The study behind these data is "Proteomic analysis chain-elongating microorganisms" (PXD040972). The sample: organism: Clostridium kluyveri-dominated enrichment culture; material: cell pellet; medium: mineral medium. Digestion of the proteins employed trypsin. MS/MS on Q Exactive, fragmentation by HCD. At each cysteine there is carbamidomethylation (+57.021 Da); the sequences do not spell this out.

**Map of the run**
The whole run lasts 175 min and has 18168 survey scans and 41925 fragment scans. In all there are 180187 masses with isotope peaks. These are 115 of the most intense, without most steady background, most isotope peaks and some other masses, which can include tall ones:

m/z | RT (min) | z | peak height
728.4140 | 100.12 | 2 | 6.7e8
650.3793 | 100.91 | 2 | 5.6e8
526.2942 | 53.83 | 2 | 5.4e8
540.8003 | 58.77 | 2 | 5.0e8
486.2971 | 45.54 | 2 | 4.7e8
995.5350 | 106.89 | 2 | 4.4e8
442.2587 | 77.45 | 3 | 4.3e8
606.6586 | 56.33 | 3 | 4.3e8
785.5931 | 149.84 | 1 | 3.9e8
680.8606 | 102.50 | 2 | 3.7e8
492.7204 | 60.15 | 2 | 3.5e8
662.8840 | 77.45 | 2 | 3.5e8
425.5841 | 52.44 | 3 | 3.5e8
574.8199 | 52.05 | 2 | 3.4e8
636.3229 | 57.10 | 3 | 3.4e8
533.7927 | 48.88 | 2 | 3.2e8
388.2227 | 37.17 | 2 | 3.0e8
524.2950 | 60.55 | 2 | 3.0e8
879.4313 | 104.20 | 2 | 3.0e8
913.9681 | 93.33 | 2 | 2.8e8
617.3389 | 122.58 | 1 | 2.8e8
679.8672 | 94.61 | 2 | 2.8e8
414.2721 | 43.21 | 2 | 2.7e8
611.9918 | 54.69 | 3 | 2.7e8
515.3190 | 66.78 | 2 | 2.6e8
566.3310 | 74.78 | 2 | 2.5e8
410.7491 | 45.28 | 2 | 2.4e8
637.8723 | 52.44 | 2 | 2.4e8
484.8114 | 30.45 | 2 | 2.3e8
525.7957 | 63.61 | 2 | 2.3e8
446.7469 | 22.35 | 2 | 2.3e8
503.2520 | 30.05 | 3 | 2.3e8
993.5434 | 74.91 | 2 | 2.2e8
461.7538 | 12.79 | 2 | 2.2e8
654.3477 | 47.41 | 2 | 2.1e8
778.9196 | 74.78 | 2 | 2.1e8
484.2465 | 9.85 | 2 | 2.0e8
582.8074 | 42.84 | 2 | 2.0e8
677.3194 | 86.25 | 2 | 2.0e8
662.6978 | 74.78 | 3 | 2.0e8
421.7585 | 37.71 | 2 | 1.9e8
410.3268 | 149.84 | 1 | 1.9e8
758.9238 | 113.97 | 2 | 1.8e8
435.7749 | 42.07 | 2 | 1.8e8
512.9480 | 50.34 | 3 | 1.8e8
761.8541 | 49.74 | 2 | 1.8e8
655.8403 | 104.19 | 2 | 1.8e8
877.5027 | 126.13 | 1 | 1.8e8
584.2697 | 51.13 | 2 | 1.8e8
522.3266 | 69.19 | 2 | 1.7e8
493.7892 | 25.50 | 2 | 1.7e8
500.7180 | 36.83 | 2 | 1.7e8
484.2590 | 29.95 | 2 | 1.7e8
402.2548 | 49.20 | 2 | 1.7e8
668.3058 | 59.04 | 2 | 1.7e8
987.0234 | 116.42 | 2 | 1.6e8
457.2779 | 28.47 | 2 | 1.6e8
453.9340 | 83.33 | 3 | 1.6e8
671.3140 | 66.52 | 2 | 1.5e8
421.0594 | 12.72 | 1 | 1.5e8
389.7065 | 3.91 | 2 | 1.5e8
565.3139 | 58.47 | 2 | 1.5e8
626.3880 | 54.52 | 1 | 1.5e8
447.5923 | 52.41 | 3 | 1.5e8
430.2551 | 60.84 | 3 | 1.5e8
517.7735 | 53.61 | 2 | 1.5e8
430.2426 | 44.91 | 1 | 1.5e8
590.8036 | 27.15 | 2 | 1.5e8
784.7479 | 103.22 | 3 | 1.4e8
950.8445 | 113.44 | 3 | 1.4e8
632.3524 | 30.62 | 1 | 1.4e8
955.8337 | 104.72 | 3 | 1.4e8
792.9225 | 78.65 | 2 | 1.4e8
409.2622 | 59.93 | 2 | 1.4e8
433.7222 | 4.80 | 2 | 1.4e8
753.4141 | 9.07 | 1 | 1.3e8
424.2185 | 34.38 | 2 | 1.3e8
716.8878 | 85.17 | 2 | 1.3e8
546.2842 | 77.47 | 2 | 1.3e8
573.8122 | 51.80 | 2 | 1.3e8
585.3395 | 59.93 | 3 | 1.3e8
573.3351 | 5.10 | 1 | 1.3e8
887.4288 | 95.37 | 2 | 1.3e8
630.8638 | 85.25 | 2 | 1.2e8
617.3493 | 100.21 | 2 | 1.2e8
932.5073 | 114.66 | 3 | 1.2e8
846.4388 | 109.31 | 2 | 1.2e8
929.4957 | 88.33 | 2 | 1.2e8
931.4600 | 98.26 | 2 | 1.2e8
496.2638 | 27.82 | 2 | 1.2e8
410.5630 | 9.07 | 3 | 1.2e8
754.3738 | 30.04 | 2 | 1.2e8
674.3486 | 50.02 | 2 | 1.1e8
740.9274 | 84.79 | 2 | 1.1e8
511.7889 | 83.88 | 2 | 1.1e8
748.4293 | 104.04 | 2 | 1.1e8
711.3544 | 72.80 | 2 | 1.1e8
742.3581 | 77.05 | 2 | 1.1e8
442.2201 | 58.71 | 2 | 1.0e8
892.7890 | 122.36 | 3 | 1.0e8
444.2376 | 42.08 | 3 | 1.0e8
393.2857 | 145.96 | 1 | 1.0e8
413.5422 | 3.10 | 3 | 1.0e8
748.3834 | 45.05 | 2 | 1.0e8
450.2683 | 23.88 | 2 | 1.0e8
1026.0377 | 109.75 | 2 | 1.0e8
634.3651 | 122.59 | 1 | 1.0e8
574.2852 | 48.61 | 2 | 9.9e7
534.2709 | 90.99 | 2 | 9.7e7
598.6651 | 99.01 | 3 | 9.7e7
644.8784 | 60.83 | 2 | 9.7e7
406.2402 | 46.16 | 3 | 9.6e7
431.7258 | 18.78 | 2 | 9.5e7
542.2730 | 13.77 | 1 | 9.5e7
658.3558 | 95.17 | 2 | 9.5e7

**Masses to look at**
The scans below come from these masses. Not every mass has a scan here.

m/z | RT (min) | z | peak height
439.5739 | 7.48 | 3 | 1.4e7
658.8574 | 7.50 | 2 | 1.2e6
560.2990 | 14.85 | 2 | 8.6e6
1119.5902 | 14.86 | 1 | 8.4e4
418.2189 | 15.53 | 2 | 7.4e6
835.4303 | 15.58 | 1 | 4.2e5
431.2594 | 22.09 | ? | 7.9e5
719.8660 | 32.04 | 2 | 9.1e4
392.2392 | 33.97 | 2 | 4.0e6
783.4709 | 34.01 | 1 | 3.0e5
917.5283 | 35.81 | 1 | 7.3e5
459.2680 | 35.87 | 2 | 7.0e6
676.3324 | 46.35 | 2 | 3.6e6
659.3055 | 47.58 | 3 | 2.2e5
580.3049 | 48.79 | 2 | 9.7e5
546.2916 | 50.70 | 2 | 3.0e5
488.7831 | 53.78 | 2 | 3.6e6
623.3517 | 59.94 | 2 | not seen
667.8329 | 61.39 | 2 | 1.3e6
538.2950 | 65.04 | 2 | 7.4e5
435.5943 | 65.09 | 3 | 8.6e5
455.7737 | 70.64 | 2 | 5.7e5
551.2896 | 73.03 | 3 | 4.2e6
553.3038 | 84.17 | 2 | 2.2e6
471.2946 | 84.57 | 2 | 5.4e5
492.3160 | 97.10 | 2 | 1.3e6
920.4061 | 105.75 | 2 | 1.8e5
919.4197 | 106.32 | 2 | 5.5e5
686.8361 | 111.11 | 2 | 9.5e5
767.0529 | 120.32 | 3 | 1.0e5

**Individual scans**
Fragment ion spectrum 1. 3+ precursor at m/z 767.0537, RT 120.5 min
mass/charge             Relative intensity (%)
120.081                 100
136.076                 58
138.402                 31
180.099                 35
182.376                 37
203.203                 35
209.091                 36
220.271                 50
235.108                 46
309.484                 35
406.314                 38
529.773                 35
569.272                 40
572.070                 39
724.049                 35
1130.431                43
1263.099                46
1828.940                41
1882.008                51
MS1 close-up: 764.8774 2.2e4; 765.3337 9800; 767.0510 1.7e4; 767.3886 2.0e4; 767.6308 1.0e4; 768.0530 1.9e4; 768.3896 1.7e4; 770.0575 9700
Proposed peptide: unidentified

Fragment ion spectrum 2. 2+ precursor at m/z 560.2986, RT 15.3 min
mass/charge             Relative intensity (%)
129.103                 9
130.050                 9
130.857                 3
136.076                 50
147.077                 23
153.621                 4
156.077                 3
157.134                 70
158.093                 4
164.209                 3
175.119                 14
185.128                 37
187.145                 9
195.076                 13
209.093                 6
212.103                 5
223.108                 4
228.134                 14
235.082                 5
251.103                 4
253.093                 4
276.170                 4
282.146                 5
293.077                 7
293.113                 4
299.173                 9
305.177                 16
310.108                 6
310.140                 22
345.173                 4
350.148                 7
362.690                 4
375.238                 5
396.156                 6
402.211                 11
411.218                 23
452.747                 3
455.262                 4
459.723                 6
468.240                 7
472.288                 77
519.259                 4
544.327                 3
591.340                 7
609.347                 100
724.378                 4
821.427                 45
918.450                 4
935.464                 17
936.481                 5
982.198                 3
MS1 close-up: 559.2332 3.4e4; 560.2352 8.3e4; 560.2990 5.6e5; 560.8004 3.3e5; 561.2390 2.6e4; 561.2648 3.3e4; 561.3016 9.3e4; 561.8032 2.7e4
Proposed peptide: ALNPDHPVTR (secure)
Ions assigned:
a2+	157.134
y1-NH3+	158.093
y1+	175.119
b2+	185.128
int(NP)	212.103
int(LN)	228.134
int(DH)	253.093
y2+	276.170
b3-NH3+	282.146
b3+	299.173
y5++	305.177
int(PDH)	350.148
y6++	362.690
y3+	375.238
y7-H2O++	402.211
y7++	411.218
y4-NH3+	455.262
y8-NH3++	459.723
y8++	468.240
y4+	472.288
y5-H2O+	591.340
y5+	609.347
y6+	724.378
y7+	821.427
y8-NH3+	918.450
y8+	935.464

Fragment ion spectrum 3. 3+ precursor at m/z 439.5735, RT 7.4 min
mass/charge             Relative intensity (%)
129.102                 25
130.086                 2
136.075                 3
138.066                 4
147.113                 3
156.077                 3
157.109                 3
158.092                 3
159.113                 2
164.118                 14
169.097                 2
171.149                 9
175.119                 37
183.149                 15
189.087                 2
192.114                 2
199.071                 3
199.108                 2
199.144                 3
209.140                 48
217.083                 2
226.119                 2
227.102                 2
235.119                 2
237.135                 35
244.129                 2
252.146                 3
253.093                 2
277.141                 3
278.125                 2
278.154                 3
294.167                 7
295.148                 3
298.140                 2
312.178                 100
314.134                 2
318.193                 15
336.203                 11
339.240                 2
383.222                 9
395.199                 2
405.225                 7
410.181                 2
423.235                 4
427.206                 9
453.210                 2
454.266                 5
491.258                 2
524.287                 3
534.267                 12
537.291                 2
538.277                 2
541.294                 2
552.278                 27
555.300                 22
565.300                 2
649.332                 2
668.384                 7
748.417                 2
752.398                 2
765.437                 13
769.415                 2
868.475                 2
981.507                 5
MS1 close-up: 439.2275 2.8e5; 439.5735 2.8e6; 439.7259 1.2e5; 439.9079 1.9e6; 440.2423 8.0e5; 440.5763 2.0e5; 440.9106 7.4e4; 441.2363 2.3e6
Proposed peptide: HVVSEPIKDHR (secure)
Ions assigned:
y1-H2O+	157.109
y1-NH3+	158.092
int(VV-CO)	171.149
y1+	175.119
int(SE-CO)	189.087
int(SE-H2O)	199.071
int(EP-CO)	199.108
int(VV)	199.144
a2+	209.140
int(SE)	217.083
int(EP)	227.102
b2+	237.135
int(KD)	244.129
int(DH)	253.093
y4++	278.154
y2-H2O+	294.167
y2-NH3+	295.148
y2+	312.178
int(SEP)	314.134
b3-H2O+	318.193
b3+	336.203
int(PIK)	339.240
y6++	383.222
b4-H2O+	405.225
y3-NH3+	410.181
b4+	423.235
y3+	427.206
int(PIKD)	454.266
y8++	491.258
a5+	524.287
b5-H2O+	534.267
y4-H2O+	537.291
y4-NH3+	538.277
b5+	552.278
y4+	555.300
b6+	649.332
y5+	668.384
y6-NH3+	748.417
y6+	765.437
y8+	981.507

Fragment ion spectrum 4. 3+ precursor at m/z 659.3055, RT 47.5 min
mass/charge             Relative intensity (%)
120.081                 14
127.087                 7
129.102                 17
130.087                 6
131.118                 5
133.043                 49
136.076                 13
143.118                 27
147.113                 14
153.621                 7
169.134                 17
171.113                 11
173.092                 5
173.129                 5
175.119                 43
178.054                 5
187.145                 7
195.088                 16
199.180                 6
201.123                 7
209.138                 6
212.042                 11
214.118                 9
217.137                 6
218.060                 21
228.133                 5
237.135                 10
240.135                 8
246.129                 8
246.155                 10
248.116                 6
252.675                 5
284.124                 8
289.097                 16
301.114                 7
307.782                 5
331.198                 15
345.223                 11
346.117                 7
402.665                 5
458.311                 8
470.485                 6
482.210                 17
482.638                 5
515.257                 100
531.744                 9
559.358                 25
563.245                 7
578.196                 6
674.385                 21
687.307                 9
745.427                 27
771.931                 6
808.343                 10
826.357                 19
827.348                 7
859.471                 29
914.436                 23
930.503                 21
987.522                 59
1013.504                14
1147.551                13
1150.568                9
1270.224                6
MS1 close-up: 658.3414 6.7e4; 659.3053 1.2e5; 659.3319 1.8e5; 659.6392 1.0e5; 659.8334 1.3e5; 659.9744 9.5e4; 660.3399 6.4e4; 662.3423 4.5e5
Proposed peptide: HGADCVSVHVNLGDPNER (probable)
Ions assigned:
imm(C(cam))	133.043
y1+	175.119
b2+	195.088
b3-H2O+	248.116
b9++	482.210
y4+	515.257
b10++	531.744
y6+	687.307
b8-H2O+	808.343
b8+	826.357
y8+	914.436
y9+	1013.504
y10+	1150.568
Another precursor seems to contribute: GICGANADTIVAR [z=2] - b2+ 171.113, y2+ 246.155, y3+ 345.223, y4+ 458.311, y5+ 559.358, y6+ 674.385, y7+ 745.427, y8+ 859.471, y9+ 930.503, y10+ 987.522, y11+ 1147.551

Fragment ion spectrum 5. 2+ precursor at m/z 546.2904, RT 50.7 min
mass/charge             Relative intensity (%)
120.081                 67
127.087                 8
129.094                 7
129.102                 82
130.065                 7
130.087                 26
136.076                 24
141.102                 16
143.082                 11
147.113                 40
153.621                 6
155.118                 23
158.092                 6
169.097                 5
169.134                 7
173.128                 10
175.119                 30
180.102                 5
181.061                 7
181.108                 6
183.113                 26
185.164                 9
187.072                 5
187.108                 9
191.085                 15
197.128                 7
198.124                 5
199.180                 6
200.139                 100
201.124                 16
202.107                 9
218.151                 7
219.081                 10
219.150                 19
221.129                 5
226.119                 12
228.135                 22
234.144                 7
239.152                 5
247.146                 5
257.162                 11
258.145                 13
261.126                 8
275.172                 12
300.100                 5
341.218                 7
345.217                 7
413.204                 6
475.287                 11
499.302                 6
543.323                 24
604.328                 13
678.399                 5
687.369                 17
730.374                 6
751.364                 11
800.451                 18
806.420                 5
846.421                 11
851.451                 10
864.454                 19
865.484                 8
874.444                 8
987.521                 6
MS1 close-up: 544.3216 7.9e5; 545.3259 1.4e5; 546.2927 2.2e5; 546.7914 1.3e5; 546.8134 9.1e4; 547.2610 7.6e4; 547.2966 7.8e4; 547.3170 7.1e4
Proposed peptide: NILM[+15.9949]ESLQK (secure)
Ions assigned:
y1-H2O+	129.102
y1-NH3+	130.087
y1+	147.113
a2+	200.139
b2+	228.135
y2-H2O+	257.162
y2-NH3+	258.145
y2+	275.172
b3+	341.218
y4+	475.287
y5+	604.328
y6-CH4SO+	687.369
y6+	751.364
y7-CH4SO+	800.451
y7+	864.454

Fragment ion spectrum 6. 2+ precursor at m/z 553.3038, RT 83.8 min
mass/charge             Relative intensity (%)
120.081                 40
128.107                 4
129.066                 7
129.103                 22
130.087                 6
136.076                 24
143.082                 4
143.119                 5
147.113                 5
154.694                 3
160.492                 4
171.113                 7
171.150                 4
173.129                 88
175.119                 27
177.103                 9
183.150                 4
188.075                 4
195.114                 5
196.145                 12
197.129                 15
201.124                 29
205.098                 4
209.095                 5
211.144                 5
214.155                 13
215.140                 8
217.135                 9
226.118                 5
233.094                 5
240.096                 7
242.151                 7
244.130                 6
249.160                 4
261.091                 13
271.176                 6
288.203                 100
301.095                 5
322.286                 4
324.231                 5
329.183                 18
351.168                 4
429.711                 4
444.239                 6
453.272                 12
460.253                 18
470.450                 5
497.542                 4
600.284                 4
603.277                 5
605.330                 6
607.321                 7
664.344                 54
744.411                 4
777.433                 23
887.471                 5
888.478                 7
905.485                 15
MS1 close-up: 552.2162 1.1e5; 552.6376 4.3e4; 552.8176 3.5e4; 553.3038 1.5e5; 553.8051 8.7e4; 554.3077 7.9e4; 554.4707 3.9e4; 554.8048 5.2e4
Proposed peptide: SIQIGFGDIR (secure)
Ions assigned:
imm(F)	120.081
int(IG-CO)	143.119
int(IG)	171.113
a2+	173.129
y1+	175.119
int(GF-CO)	177.103
b2+	201.124
int(GF)	205.098
int(IQ-CO)	214.155
int(IQ)	242.151
y2-NH3+	271.176
y2+	288.203
b3+	329.183
y8-H2O++	444.239
y4+	460.253
y5+	607.321
y6+	664.344
y7+	777.433
y8-H2O+	887.471
y8+	905.485

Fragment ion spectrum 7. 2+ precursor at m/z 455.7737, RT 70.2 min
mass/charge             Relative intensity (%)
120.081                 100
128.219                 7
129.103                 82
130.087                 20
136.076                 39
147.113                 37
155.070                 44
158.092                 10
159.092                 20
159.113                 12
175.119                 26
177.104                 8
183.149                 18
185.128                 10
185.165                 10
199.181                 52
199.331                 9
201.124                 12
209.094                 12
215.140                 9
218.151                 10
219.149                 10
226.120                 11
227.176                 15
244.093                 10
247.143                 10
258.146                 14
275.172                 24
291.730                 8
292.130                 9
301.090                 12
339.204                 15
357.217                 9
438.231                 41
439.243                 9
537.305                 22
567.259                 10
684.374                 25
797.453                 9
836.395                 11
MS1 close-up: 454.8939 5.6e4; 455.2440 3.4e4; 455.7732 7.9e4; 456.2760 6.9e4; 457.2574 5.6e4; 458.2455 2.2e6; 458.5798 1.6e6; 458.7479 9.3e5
Proposed peptide: LLFVYGAK (secure)
Ions assigned:
imm(F)	120.081
y1-H2O+	129.103
y1-NH3+	130.087
imm(Y)	136.076
y1+	147.113
a2+	199.181
y2-NH3+	201.124
y2+	218.151
int(FV-CO)	219.149
b2+	227.176
int(FV)	247.143
y3-NH3+	258.146
y3+	275.172
int(YGA)	292.130
y4+	438.231
y5+	537.305
y6+	684.374
y7+	797.453

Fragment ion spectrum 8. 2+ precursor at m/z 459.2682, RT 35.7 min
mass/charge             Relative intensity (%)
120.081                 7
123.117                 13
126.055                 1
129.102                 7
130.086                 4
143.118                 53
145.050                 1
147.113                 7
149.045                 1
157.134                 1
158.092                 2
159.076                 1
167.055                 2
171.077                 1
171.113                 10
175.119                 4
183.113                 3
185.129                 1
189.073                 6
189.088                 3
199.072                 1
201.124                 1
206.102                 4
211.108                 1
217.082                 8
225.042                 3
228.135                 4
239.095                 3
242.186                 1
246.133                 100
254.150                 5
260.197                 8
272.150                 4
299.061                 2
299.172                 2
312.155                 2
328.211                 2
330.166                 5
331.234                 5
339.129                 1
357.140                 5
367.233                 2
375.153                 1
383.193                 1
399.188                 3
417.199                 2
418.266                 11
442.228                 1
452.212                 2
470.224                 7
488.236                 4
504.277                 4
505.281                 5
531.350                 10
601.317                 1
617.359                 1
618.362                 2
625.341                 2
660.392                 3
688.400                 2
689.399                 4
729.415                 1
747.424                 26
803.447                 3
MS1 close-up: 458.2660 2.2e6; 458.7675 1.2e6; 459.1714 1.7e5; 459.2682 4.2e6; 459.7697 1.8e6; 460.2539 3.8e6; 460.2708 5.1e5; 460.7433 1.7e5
Proposed peptide: AVSEISALK (secure)
Ions assigned:
y1-H2O+	129.102
y1-NH3+	130.086
a2+	143.118
y1+	147.113
b2+	171.113
y4-NH3++	201.124
y2-H2O+	242.186
y2+	260.197
int(SEI-H2O)	312.155
int(SEI)	330.166
y3+	331.234
int(SEIS)	417.199
y4+	418.266
y5+	531.350
y6+	660.392
y7-H2O+	729.415
y7+	747.424

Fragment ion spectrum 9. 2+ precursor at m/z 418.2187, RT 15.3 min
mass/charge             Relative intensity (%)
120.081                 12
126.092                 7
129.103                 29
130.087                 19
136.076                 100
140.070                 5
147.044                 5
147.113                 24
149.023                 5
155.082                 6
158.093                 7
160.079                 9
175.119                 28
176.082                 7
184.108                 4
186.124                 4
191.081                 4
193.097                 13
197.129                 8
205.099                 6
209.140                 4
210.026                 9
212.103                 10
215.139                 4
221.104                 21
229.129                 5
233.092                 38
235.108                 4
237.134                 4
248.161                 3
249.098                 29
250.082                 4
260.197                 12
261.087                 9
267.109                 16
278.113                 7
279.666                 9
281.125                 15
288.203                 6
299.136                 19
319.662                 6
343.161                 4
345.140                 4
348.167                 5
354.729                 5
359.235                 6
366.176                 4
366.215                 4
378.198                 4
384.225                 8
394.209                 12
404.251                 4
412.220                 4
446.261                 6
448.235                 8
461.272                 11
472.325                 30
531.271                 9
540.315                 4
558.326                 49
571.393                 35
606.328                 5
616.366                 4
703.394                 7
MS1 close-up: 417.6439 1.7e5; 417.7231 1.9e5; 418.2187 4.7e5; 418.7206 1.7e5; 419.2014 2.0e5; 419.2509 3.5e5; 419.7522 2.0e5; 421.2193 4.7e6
Proposed peptide: YNPGGSIK (secure)
Ions assigned:
y1-H2O+	129.103
y1-NH3+	130.087
imm(Y)	136.076
y1+	147.113
int(PGG)	212.103
y2+	260.197
b2-NH3+	261.087
b2+	278.113
y6++	279.666
int(PGGS)	299.136
y4+	404.251
int(PGGSI)	412.220
y5+	461.272
y6-H2O+	540.315
y6+	558.326

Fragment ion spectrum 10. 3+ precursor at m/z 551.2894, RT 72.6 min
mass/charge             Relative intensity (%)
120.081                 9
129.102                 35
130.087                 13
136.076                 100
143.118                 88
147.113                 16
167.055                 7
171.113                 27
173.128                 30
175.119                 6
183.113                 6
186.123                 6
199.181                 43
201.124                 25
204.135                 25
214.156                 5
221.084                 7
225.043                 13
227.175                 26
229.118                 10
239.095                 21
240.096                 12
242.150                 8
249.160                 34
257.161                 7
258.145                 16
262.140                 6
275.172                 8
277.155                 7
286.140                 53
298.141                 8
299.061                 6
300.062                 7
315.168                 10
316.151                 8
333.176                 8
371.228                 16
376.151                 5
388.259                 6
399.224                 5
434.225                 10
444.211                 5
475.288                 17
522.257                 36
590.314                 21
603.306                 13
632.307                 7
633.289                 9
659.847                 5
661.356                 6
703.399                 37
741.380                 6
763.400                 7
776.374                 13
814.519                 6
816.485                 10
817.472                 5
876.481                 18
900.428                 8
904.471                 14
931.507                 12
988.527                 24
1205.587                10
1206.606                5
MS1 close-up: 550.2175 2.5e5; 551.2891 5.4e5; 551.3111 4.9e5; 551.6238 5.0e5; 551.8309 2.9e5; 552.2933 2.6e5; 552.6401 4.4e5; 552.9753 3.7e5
Proposed peptide: GLYIDSVKDNLTEGK (favoured)
Ions assigned:
y1-H2O+	129.102
y1-NH3+	130.087
imm(Y)	136.076
a2+	143.118
y1+	147.113
b2+	171.113
y2-H2O+	186.123
y2+	204.135
y3-H2O+	315.168
y3-NH3+	316.151
y3+	333.176
y4+	434.225
int(DNLT)	444.211
y11++	603.306
y12++	659.847
y6+	661.356
y13++	741.380
y7+	776.374
b8+	876.481
y8+	904.471
y11+	1205.587

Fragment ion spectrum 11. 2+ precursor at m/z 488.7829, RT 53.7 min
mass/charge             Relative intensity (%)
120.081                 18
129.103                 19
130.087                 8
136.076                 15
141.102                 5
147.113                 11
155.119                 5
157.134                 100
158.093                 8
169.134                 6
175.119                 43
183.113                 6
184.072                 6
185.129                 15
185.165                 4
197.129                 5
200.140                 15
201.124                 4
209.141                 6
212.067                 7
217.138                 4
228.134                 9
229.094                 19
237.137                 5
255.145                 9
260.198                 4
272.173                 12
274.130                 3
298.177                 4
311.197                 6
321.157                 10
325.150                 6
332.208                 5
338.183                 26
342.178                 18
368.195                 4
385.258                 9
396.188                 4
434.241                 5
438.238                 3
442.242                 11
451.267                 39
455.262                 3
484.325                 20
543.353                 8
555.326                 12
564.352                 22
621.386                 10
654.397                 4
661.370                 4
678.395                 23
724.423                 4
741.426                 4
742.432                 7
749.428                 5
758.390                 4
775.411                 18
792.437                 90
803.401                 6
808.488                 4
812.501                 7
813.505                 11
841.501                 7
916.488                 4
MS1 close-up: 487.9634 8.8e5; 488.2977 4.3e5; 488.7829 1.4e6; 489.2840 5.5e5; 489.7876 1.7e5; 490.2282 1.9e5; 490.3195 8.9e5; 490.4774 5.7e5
Proposed peptide: AINQVIYR (probable)
Ions assigned:
imm(Y)	136.076
a2+	157.134
y1-NH3+	158.093
y1+	175.119
b2+	185.129
int(IN-CO)	200.140
int(IN)	228.134
y2-NH3+	321.157
y2+	338.183
int(NQV)	342.178
y3-NH3+	434.241
y3+	451.267
int(INQV)	455.262
y5-NH3+	661.370
y5+	678.395
y6-NH3+	775.411
y6+	792.437

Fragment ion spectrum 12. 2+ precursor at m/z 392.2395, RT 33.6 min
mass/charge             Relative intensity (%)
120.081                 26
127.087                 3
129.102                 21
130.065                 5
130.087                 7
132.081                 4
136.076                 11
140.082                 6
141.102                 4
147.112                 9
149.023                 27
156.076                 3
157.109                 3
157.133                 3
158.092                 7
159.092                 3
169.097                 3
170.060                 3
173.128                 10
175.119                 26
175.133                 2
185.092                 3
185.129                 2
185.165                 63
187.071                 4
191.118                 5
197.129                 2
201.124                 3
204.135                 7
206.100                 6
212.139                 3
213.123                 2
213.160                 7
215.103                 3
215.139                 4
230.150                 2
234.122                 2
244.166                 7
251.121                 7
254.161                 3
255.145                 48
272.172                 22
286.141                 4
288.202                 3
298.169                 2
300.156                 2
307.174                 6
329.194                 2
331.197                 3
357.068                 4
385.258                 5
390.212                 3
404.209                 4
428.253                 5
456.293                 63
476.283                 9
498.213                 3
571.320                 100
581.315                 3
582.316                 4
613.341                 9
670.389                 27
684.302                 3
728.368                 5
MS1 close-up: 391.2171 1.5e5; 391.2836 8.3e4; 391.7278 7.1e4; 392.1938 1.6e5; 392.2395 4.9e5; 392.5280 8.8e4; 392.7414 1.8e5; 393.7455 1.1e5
Proposed peptide: IVDAIPR (secure)
Ions assigned:
y1-H2O+	157.109
int(AI-CO)	157.133
y1-NH3+	158.092
y1+	175.119
int(AI)	185.129
a2+	185.165
int(DA)	187.071
b2+	213.160
int(VD)	215.103
y2-H2O+	254.161
y2-NH3+	255.145
y2+	272.172
int(VDA)	286.141
int(DAI)	300.156
y3+	385.258
y4+	456.293
y5+	571.320
y6+	670.389

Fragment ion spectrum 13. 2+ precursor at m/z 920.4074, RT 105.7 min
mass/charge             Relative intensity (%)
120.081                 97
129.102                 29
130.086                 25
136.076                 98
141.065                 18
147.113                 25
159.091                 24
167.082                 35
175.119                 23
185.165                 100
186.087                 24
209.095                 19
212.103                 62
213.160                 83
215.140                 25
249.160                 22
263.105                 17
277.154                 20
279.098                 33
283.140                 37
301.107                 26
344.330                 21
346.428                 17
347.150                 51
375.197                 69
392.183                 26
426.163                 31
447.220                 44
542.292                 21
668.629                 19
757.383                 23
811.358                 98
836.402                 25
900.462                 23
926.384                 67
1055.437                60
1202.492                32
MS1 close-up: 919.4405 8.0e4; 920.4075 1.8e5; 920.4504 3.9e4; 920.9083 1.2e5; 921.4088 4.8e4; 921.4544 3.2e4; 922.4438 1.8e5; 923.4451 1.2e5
Proposed peptide: VLYDFFEN[+0.9840]GTYDAER (secure)
Ions assigned:
imm(F)	120.081
imm(Y)	136.076
y1+	175.119
a2+	185.165
b2+	213.160
int(LY-CO)	249.160
int(LY)	277.154
int(YD)	279.098
y3+	375.197
int(LYD)	392.183
int(YDF)	426.163
y7+	811.358
y8+	926.384
y9+	1055.437
y10+	1202.492

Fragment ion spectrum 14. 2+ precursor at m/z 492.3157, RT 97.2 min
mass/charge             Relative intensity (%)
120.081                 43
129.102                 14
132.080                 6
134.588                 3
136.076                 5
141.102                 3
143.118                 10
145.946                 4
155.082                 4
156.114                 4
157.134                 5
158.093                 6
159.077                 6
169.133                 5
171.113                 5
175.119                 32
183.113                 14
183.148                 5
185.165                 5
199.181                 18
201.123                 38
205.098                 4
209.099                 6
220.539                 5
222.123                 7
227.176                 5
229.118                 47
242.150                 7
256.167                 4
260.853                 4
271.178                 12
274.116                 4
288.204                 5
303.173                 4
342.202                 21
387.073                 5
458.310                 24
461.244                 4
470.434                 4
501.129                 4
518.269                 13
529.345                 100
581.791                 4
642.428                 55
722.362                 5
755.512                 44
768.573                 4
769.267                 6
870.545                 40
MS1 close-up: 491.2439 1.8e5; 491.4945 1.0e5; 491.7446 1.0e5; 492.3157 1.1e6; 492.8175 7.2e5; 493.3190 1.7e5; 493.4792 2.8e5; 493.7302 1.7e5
Proposed peptide: IDIIAAVIR (secure)
Ions assigned:
int(AV-CO)	143.118
y1-NH3+	158.093
int(AV)	171.113
y1+	175.119
int(II-CO)	199.181
a2+	201.123
int(II)	227.176
b2+	229.118
int(AAV)	242.150
int(IAA)	256.167
y2-NH3+	271.178
y2+	288.204
b3+	342.202
y4+	458.310
y5+	529.345
y6+	642.428
y7+	755.512
y8+	870.545

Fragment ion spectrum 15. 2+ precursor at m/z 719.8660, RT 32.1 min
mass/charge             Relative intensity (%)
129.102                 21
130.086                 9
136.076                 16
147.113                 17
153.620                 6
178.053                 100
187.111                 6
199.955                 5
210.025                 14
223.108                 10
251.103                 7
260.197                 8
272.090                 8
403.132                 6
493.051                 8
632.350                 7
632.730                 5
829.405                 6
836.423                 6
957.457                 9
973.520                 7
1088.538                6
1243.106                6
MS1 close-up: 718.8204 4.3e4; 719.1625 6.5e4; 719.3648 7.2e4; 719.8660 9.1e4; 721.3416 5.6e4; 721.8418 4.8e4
Proposed peptide: YSVDNENKEVLK selected as M+1 (probable)
Ions assigned:
y1-H2O+	129.102
y1-NH3+	130.086
imm(Y)	136.076
y1+	147.113
a2+	223.108
b2+	251.103
y2+	260.197
y8+	973.520

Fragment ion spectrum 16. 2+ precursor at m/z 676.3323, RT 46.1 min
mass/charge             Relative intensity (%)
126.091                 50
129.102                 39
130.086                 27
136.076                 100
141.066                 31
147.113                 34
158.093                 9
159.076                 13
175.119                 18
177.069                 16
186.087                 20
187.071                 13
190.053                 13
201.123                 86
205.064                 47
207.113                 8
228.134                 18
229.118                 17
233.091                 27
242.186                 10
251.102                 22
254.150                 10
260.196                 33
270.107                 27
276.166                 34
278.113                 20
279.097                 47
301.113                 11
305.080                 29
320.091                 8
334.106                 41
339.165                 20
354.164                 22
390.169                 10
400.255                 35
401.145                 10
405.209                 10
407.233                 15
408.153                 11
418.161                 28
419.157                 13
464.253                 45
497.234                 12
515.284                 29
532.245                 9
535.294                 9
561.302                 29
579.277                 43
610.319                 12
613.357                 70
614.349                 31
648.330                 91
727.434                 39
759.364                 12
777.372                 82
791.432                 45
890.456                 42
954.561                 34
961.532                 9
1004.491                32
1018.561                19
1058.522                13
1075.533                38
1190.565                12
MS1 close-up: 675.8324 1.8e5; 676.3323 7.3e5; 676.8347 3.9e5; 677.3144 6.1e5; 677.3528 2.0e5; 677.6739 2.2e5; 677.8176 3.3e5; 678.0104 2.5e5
Proposed peptide: DITGSENVQM[+15.9949]LK selected as M+1 (favoured)
Ions assigned:
y1-H2O+	129.102
y1-NH3+	130.086
y1+	147.113
a2+	201.123
b2+	229.118
y2-H2O+	242.186
y2+	260.196
y3+	407.233
y4+	535.294

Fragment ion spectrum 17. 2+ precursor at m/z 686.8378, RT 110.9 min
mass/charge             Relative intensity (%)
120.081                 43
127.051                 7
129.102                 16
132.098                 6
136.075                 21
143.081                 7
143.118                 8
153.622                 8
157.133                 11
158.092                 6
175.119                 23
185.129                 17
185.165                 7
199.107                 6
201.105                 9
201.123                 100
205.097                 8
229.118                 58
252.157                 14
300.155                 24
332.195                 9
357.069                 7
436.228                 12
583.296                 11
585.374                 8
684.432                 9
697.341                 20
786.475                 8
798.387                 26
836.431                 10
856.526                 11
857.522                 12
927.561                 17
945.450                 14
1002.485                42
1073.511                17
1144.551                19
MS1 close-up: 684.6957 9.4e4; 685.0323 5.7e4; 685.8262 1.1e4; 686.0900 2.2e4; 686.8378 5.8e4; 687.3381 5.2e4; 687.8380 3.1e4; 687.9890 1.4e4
Proposed peptide: DIAAGFTNFFGGR (secure)
Ions assigned:
imm(F)	120.081
int(AA)	143.081
int(IA-CO)	157.133
y1-NH3+	158.092
y1+	175.119
int(IA)	185.129
a2+	201.123
int(GF)	205.097
b2+	229.118
b3+	300.155
y4+	436.228
y5+	583.296
y6+	697.341
y7+	798.387
y8+	945.450
y9+	1002.485
y10+	1073.511
y11+	1144.551

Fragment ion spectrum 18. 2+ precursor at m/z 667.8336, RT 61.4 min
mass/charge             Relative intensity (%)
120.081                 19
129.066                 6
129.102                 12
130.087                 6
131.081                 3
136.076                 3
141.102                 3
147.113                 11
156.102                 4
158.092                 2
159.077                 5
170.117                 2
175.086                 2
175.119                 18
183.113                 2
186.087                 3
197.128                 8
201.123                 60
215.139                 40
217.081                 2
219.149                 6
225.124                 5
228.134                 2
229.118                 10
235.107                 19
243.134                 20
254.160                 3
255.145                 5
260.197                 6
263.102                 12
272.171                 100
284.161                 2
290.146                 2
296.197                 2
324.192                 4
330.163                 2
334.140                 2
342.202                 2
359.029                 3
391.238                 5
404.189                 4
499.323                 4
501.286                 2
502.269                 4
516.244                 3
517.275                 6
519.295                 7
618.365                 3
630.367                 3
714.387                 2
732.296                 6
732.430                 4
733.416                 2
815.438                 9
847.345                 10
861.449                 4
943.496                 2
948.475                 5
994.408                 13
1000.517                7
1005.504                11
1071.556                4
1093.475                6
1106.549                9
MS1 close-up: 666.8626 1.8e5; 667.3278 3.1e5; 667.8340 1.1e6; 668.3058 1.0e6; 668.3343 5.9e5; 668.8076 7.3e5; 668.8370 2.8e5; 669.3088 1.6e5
Proposed peptide: DITGSENVQMLK (secure)
Ions assigned:
y1-H2O+	129.102
y1-NH3+	130.087
y1+	147.113
a2+	201.123
b2+	229.118
y2+	260.197
b3+	330.163
y3+	391.238
y4-H2O+	501.286
y4-NH3+	502.269
y4+	519.295
y5+	618.365
y7+	861.449
y8+	948.475
y9+	1005.504
y10+	1106.549

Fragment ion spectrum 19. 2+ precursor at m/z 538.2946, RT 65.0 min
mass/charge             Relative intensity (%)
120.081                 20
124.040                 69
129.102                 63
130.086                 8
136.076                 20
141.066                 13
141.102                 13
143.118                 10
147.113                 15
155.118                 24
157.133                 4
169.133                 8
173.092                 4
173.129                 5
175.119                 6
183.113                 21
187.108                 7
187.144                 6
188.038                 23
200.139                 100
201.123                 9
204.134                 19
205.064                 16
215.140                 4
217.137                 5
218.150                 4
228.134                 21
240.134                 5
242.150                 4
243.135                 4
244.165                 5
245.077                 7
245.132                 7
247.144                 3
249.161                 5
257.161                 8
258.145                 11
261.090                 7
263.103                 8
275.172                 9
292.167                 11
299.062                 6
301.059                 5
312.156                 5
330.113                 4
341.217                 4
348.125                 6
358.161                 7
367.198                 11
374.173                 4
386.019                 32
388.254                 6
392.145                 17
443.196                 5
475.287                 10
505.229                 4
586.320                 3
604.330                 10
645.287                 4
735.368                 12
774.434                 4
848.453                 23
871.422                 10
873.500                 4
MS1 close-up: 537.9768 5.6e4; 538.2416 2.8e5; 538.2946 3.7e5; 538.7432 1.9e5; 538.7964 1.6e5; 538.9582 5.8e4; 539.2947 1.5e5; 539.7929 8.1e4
Compared with scan 5, the neutral mass is about 15.99 Da lighter. The peaks in common include scan 5's b2+, b3+, y1+, y2+, y4+ and y5+. Shifted by that mass: that scan's y6+ to 735.368, y7+ to 848.453.
Proposed peptide: NILMESLQK (secure)
Ions assigned:
y1-H2O+	129.102
y1-NH3+	130.086
y1+	147.113
a2+	200.139
b2+	228.134
y2-H2O+	257.161
y2-NH3+	258.145
y2+	275.172
int(MES-H2O)	330.113
b3+	341.217
int(MES)	348.125
int(LME)	374.173
y3+	388.254
y4+	475.287
y5-H2O+	586.320
y5+	604.330
y6+	735.368
y7+	848.453

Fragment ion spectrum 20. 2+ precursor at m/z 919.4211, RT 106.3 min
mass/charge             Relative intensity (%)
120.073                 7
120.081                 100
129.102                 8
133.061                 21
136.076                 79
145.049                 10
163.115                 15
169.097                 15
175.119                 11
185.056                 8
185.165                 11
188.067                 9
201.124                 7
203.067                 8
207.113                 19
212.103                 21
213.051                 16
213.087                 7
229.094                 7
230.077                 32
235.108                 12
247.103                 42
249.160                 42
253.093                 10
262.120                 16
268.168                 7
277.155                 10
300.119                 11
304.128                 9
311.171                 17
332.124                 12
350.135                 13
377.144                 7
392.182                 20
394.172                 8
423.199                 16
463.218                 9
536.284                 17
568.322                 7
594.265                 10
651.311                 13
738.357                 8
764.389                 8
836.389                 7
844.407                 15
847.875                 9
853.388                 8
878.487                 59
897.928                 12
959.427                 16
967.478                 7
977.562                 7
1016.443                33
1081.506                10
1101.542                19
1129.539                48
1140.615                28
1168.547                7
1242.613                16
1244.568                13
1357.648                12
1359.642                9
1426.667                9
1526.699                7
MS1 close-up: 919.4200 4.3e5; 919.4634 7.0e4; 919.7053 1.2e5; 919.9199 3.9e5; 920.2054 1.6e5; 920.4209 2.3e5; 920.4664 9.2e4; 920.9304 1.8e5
Proposed peptide: IYDAMLHDGLIDSFNN (secure)
Ions assigned:
imm(F)	120.081
y1+	133.061
imm(Y)	136.076
int(DS-H2O)	185.056
int(DS)	203.067
int(SF-CO)	207.113
y2-H2O+	229.094
y2-NH3+	230.077
int(SF)	235.108
y2+	247.103
a2+	249.160
int(HD)	253.093
int(FN)	262.120
b2+	277.155
int(YDA)	350.135
y3-NH3+	377.144
b3+	392.182
y3+	394.172
int(LHDG)	423.199
b4+	463.218
b5+	594.265
b7+	844.407
b15++	853.388
b8+	959.427
b9+	1016.443
a10+	1101.542
b10+	1129.539
b11+	1242.613
b12+	1357.648
b13-H2O+	1426.667

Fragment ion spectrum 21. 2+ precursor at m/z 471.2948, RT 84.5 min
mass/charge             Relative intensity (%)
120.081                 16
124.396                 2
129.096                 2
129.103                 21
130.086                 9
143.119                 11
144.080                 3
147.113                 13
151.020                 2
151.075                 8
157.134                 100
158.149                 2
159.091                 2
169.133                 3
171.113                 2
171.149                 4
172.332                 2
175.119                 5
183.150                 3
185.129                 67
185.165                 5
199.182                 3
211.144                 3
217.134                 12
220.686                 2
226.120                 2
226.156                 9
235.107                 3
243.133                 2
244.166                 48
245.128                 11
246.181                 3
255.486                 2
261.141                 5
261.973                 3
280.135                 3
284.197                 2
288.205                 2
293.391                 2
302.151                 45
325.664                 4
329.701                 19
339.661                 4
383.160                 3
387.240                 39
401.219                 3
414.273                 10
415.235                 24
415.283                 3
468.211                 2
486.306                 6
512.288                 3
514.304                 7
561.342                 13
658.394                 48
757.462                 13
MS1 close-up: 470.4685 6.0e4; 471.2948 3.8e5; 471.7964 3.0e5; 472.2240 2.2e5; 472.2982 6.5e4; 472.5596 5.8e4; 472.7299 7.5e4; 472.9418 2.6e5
Proposed peptide: AIVPFGLPK (secure)
Ions assigned:
imm(F)	120.081
y1-H2O+	129.103
y1-NH3+	130.086
int(GL-CO)	143.119
y1+	147.113
a2+	157.134
int(GL)	171.113
int(LP-CO)	183.150
b2+	185.129
int(LP)	211.144
int(PF-CO)	217.134
y2-H2O+	226.156
y2+	244.166
int(PF)	245.128
b3+	284.197
int(PFG)	302.151
y6++	329.701
int(VPFG)	401.219
y4+	414.273
int(PFGL)	415.235
int(PFGLP)	512.288
y5+	561.342
y6+	658.394
y7+	757.462

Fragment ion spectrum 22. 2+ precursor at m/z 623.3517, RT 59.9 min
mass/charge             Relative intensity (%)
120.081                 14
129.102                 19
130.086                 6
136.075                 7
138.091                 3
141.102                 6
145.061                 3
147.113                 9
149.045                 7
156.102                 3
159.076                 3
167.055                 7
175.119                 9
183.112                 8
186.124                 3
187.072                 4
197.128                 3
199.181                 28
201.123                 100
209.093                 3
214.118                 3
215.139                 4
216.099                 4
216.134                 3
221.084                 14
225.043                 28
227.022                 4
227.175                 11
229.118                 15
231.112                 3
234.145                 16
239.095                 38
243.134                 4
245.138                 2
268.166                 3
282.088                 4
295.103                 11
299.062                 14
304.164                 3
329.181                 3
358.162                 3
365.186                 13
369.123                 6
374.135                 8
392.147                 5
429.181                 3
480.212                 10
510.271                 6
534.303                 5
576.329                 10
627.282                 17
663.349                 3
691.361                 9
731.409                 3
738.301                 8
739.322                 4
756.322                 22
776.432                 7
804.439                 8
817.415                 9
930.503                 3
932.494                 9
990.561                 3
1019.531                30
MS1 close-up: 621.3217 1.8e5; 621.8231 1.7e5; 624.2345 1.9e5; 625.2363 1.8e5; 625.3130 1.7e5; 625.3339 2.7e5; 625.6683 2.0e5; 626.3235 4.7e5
Proposed peptide: LLSGALDCLKR (secure)
Ions assigned:
y1+	175.119
a2+	199.181
b2+	227.175
y9++	510.271
y4+	576.329
y5+	691.361
y6+	804.439
y8+	932.494
y9+	1019.531

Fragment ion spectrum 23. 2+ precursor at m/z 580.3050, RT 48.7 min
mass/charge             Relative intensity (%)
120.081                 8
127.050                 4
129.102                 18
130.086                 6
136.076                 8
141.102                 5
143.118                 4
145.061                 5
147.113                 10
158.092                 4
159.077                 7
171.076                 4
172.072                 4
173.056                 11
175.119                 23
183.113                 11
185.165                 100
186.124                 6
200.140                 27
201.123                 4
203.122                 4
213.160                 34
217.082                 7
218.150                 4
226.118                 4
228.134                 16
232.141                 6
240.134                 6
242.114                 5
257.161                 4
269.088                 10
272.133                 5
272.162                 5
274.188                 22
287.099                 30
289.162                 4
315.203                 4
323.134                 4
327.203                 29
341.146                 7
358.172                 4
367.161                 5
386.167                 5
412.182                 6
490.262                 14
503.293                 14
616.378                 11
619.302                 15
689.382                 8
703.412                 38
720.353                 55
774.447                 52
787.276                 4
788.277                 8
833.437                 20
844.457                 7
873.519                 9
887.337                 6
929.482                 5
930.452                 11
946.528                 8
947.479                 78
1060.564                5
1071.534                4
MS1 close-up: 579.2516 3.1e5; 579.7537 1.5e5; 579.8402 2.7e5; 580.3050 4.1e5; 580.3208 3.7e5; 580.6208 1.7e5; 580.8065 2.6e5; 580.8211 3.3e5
Proposed peptide: DGNVASITLNR (secure)
Ions assigned:
a2+	145.061
y1-NH3+	158.092
b2+	173.056
y1+	175.119
b3-H2O+	269.088
y2-NH3+	272.133
int(ASI)	272.162
b3+	287.099
y2+	289.162
a4+	358.172
b4+	386.167
y4+	503.293
y5+	616.378
y6+	703.412
y7+	774.447
y8+	873.519

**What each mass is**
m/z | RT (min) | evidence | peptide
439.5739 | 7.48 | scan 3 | HVVSEPIKDHR
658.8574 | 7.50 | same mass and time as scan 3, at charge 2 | HVVSEPIKDHR
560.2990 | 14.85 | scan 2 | ALNPDHPVTR
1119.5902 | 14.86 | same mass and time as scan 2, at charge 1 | ALNPDHPVTR
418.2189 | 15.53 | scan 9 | YNPGGSIK
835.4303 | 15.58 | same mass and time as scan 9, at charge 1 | YNPGGSIK
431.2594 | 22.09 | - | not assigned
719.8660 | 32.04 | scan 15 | YSVDNENKEVLK selected as M+1
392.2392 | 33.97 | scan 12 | IVDAIPR
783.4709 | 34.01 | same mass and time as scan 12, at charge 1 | IVDAIPR
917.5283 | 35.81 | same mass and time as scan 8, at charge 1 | AVSEISALK
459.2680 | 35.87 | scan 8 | AVSEISALK
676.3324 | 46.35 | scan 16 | DITGSENVQM[+15.9949]LK selected as M+1 (uncertain)
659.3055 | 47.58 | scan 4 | HGADCVSVHVNLGDPNER
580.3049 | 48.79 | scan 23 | DGNVASITLNR
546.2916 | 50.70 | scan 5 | NILM[+15.9949]ESLQK
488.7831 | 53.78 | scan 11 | AINQVIYR
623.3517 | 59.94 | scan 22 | LLSGALDCLKR
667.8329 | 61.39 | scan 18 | DITGSENVQMLK
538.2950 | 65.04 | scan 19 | NILMESLQK
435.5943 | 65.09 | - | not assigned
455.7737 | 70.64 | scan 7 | LLFVYGAK
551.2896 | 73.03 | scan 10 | GLYIDSVKDNLTEGK (uncertain)
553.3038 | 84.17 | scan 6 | SIQIGFGDIR
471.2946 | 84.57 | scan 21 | AIVPFGLPK
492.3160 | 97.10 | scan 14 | IDIIAAVIR
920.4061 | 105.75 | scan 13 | VLYDFFEN[+0.9840]GTYDAER
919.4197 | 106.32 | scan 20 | IYDAMLHDGLIDSFNN
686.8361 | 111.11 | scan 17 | DIAAGFTNFFGGR
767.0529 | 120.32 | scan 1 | not assigned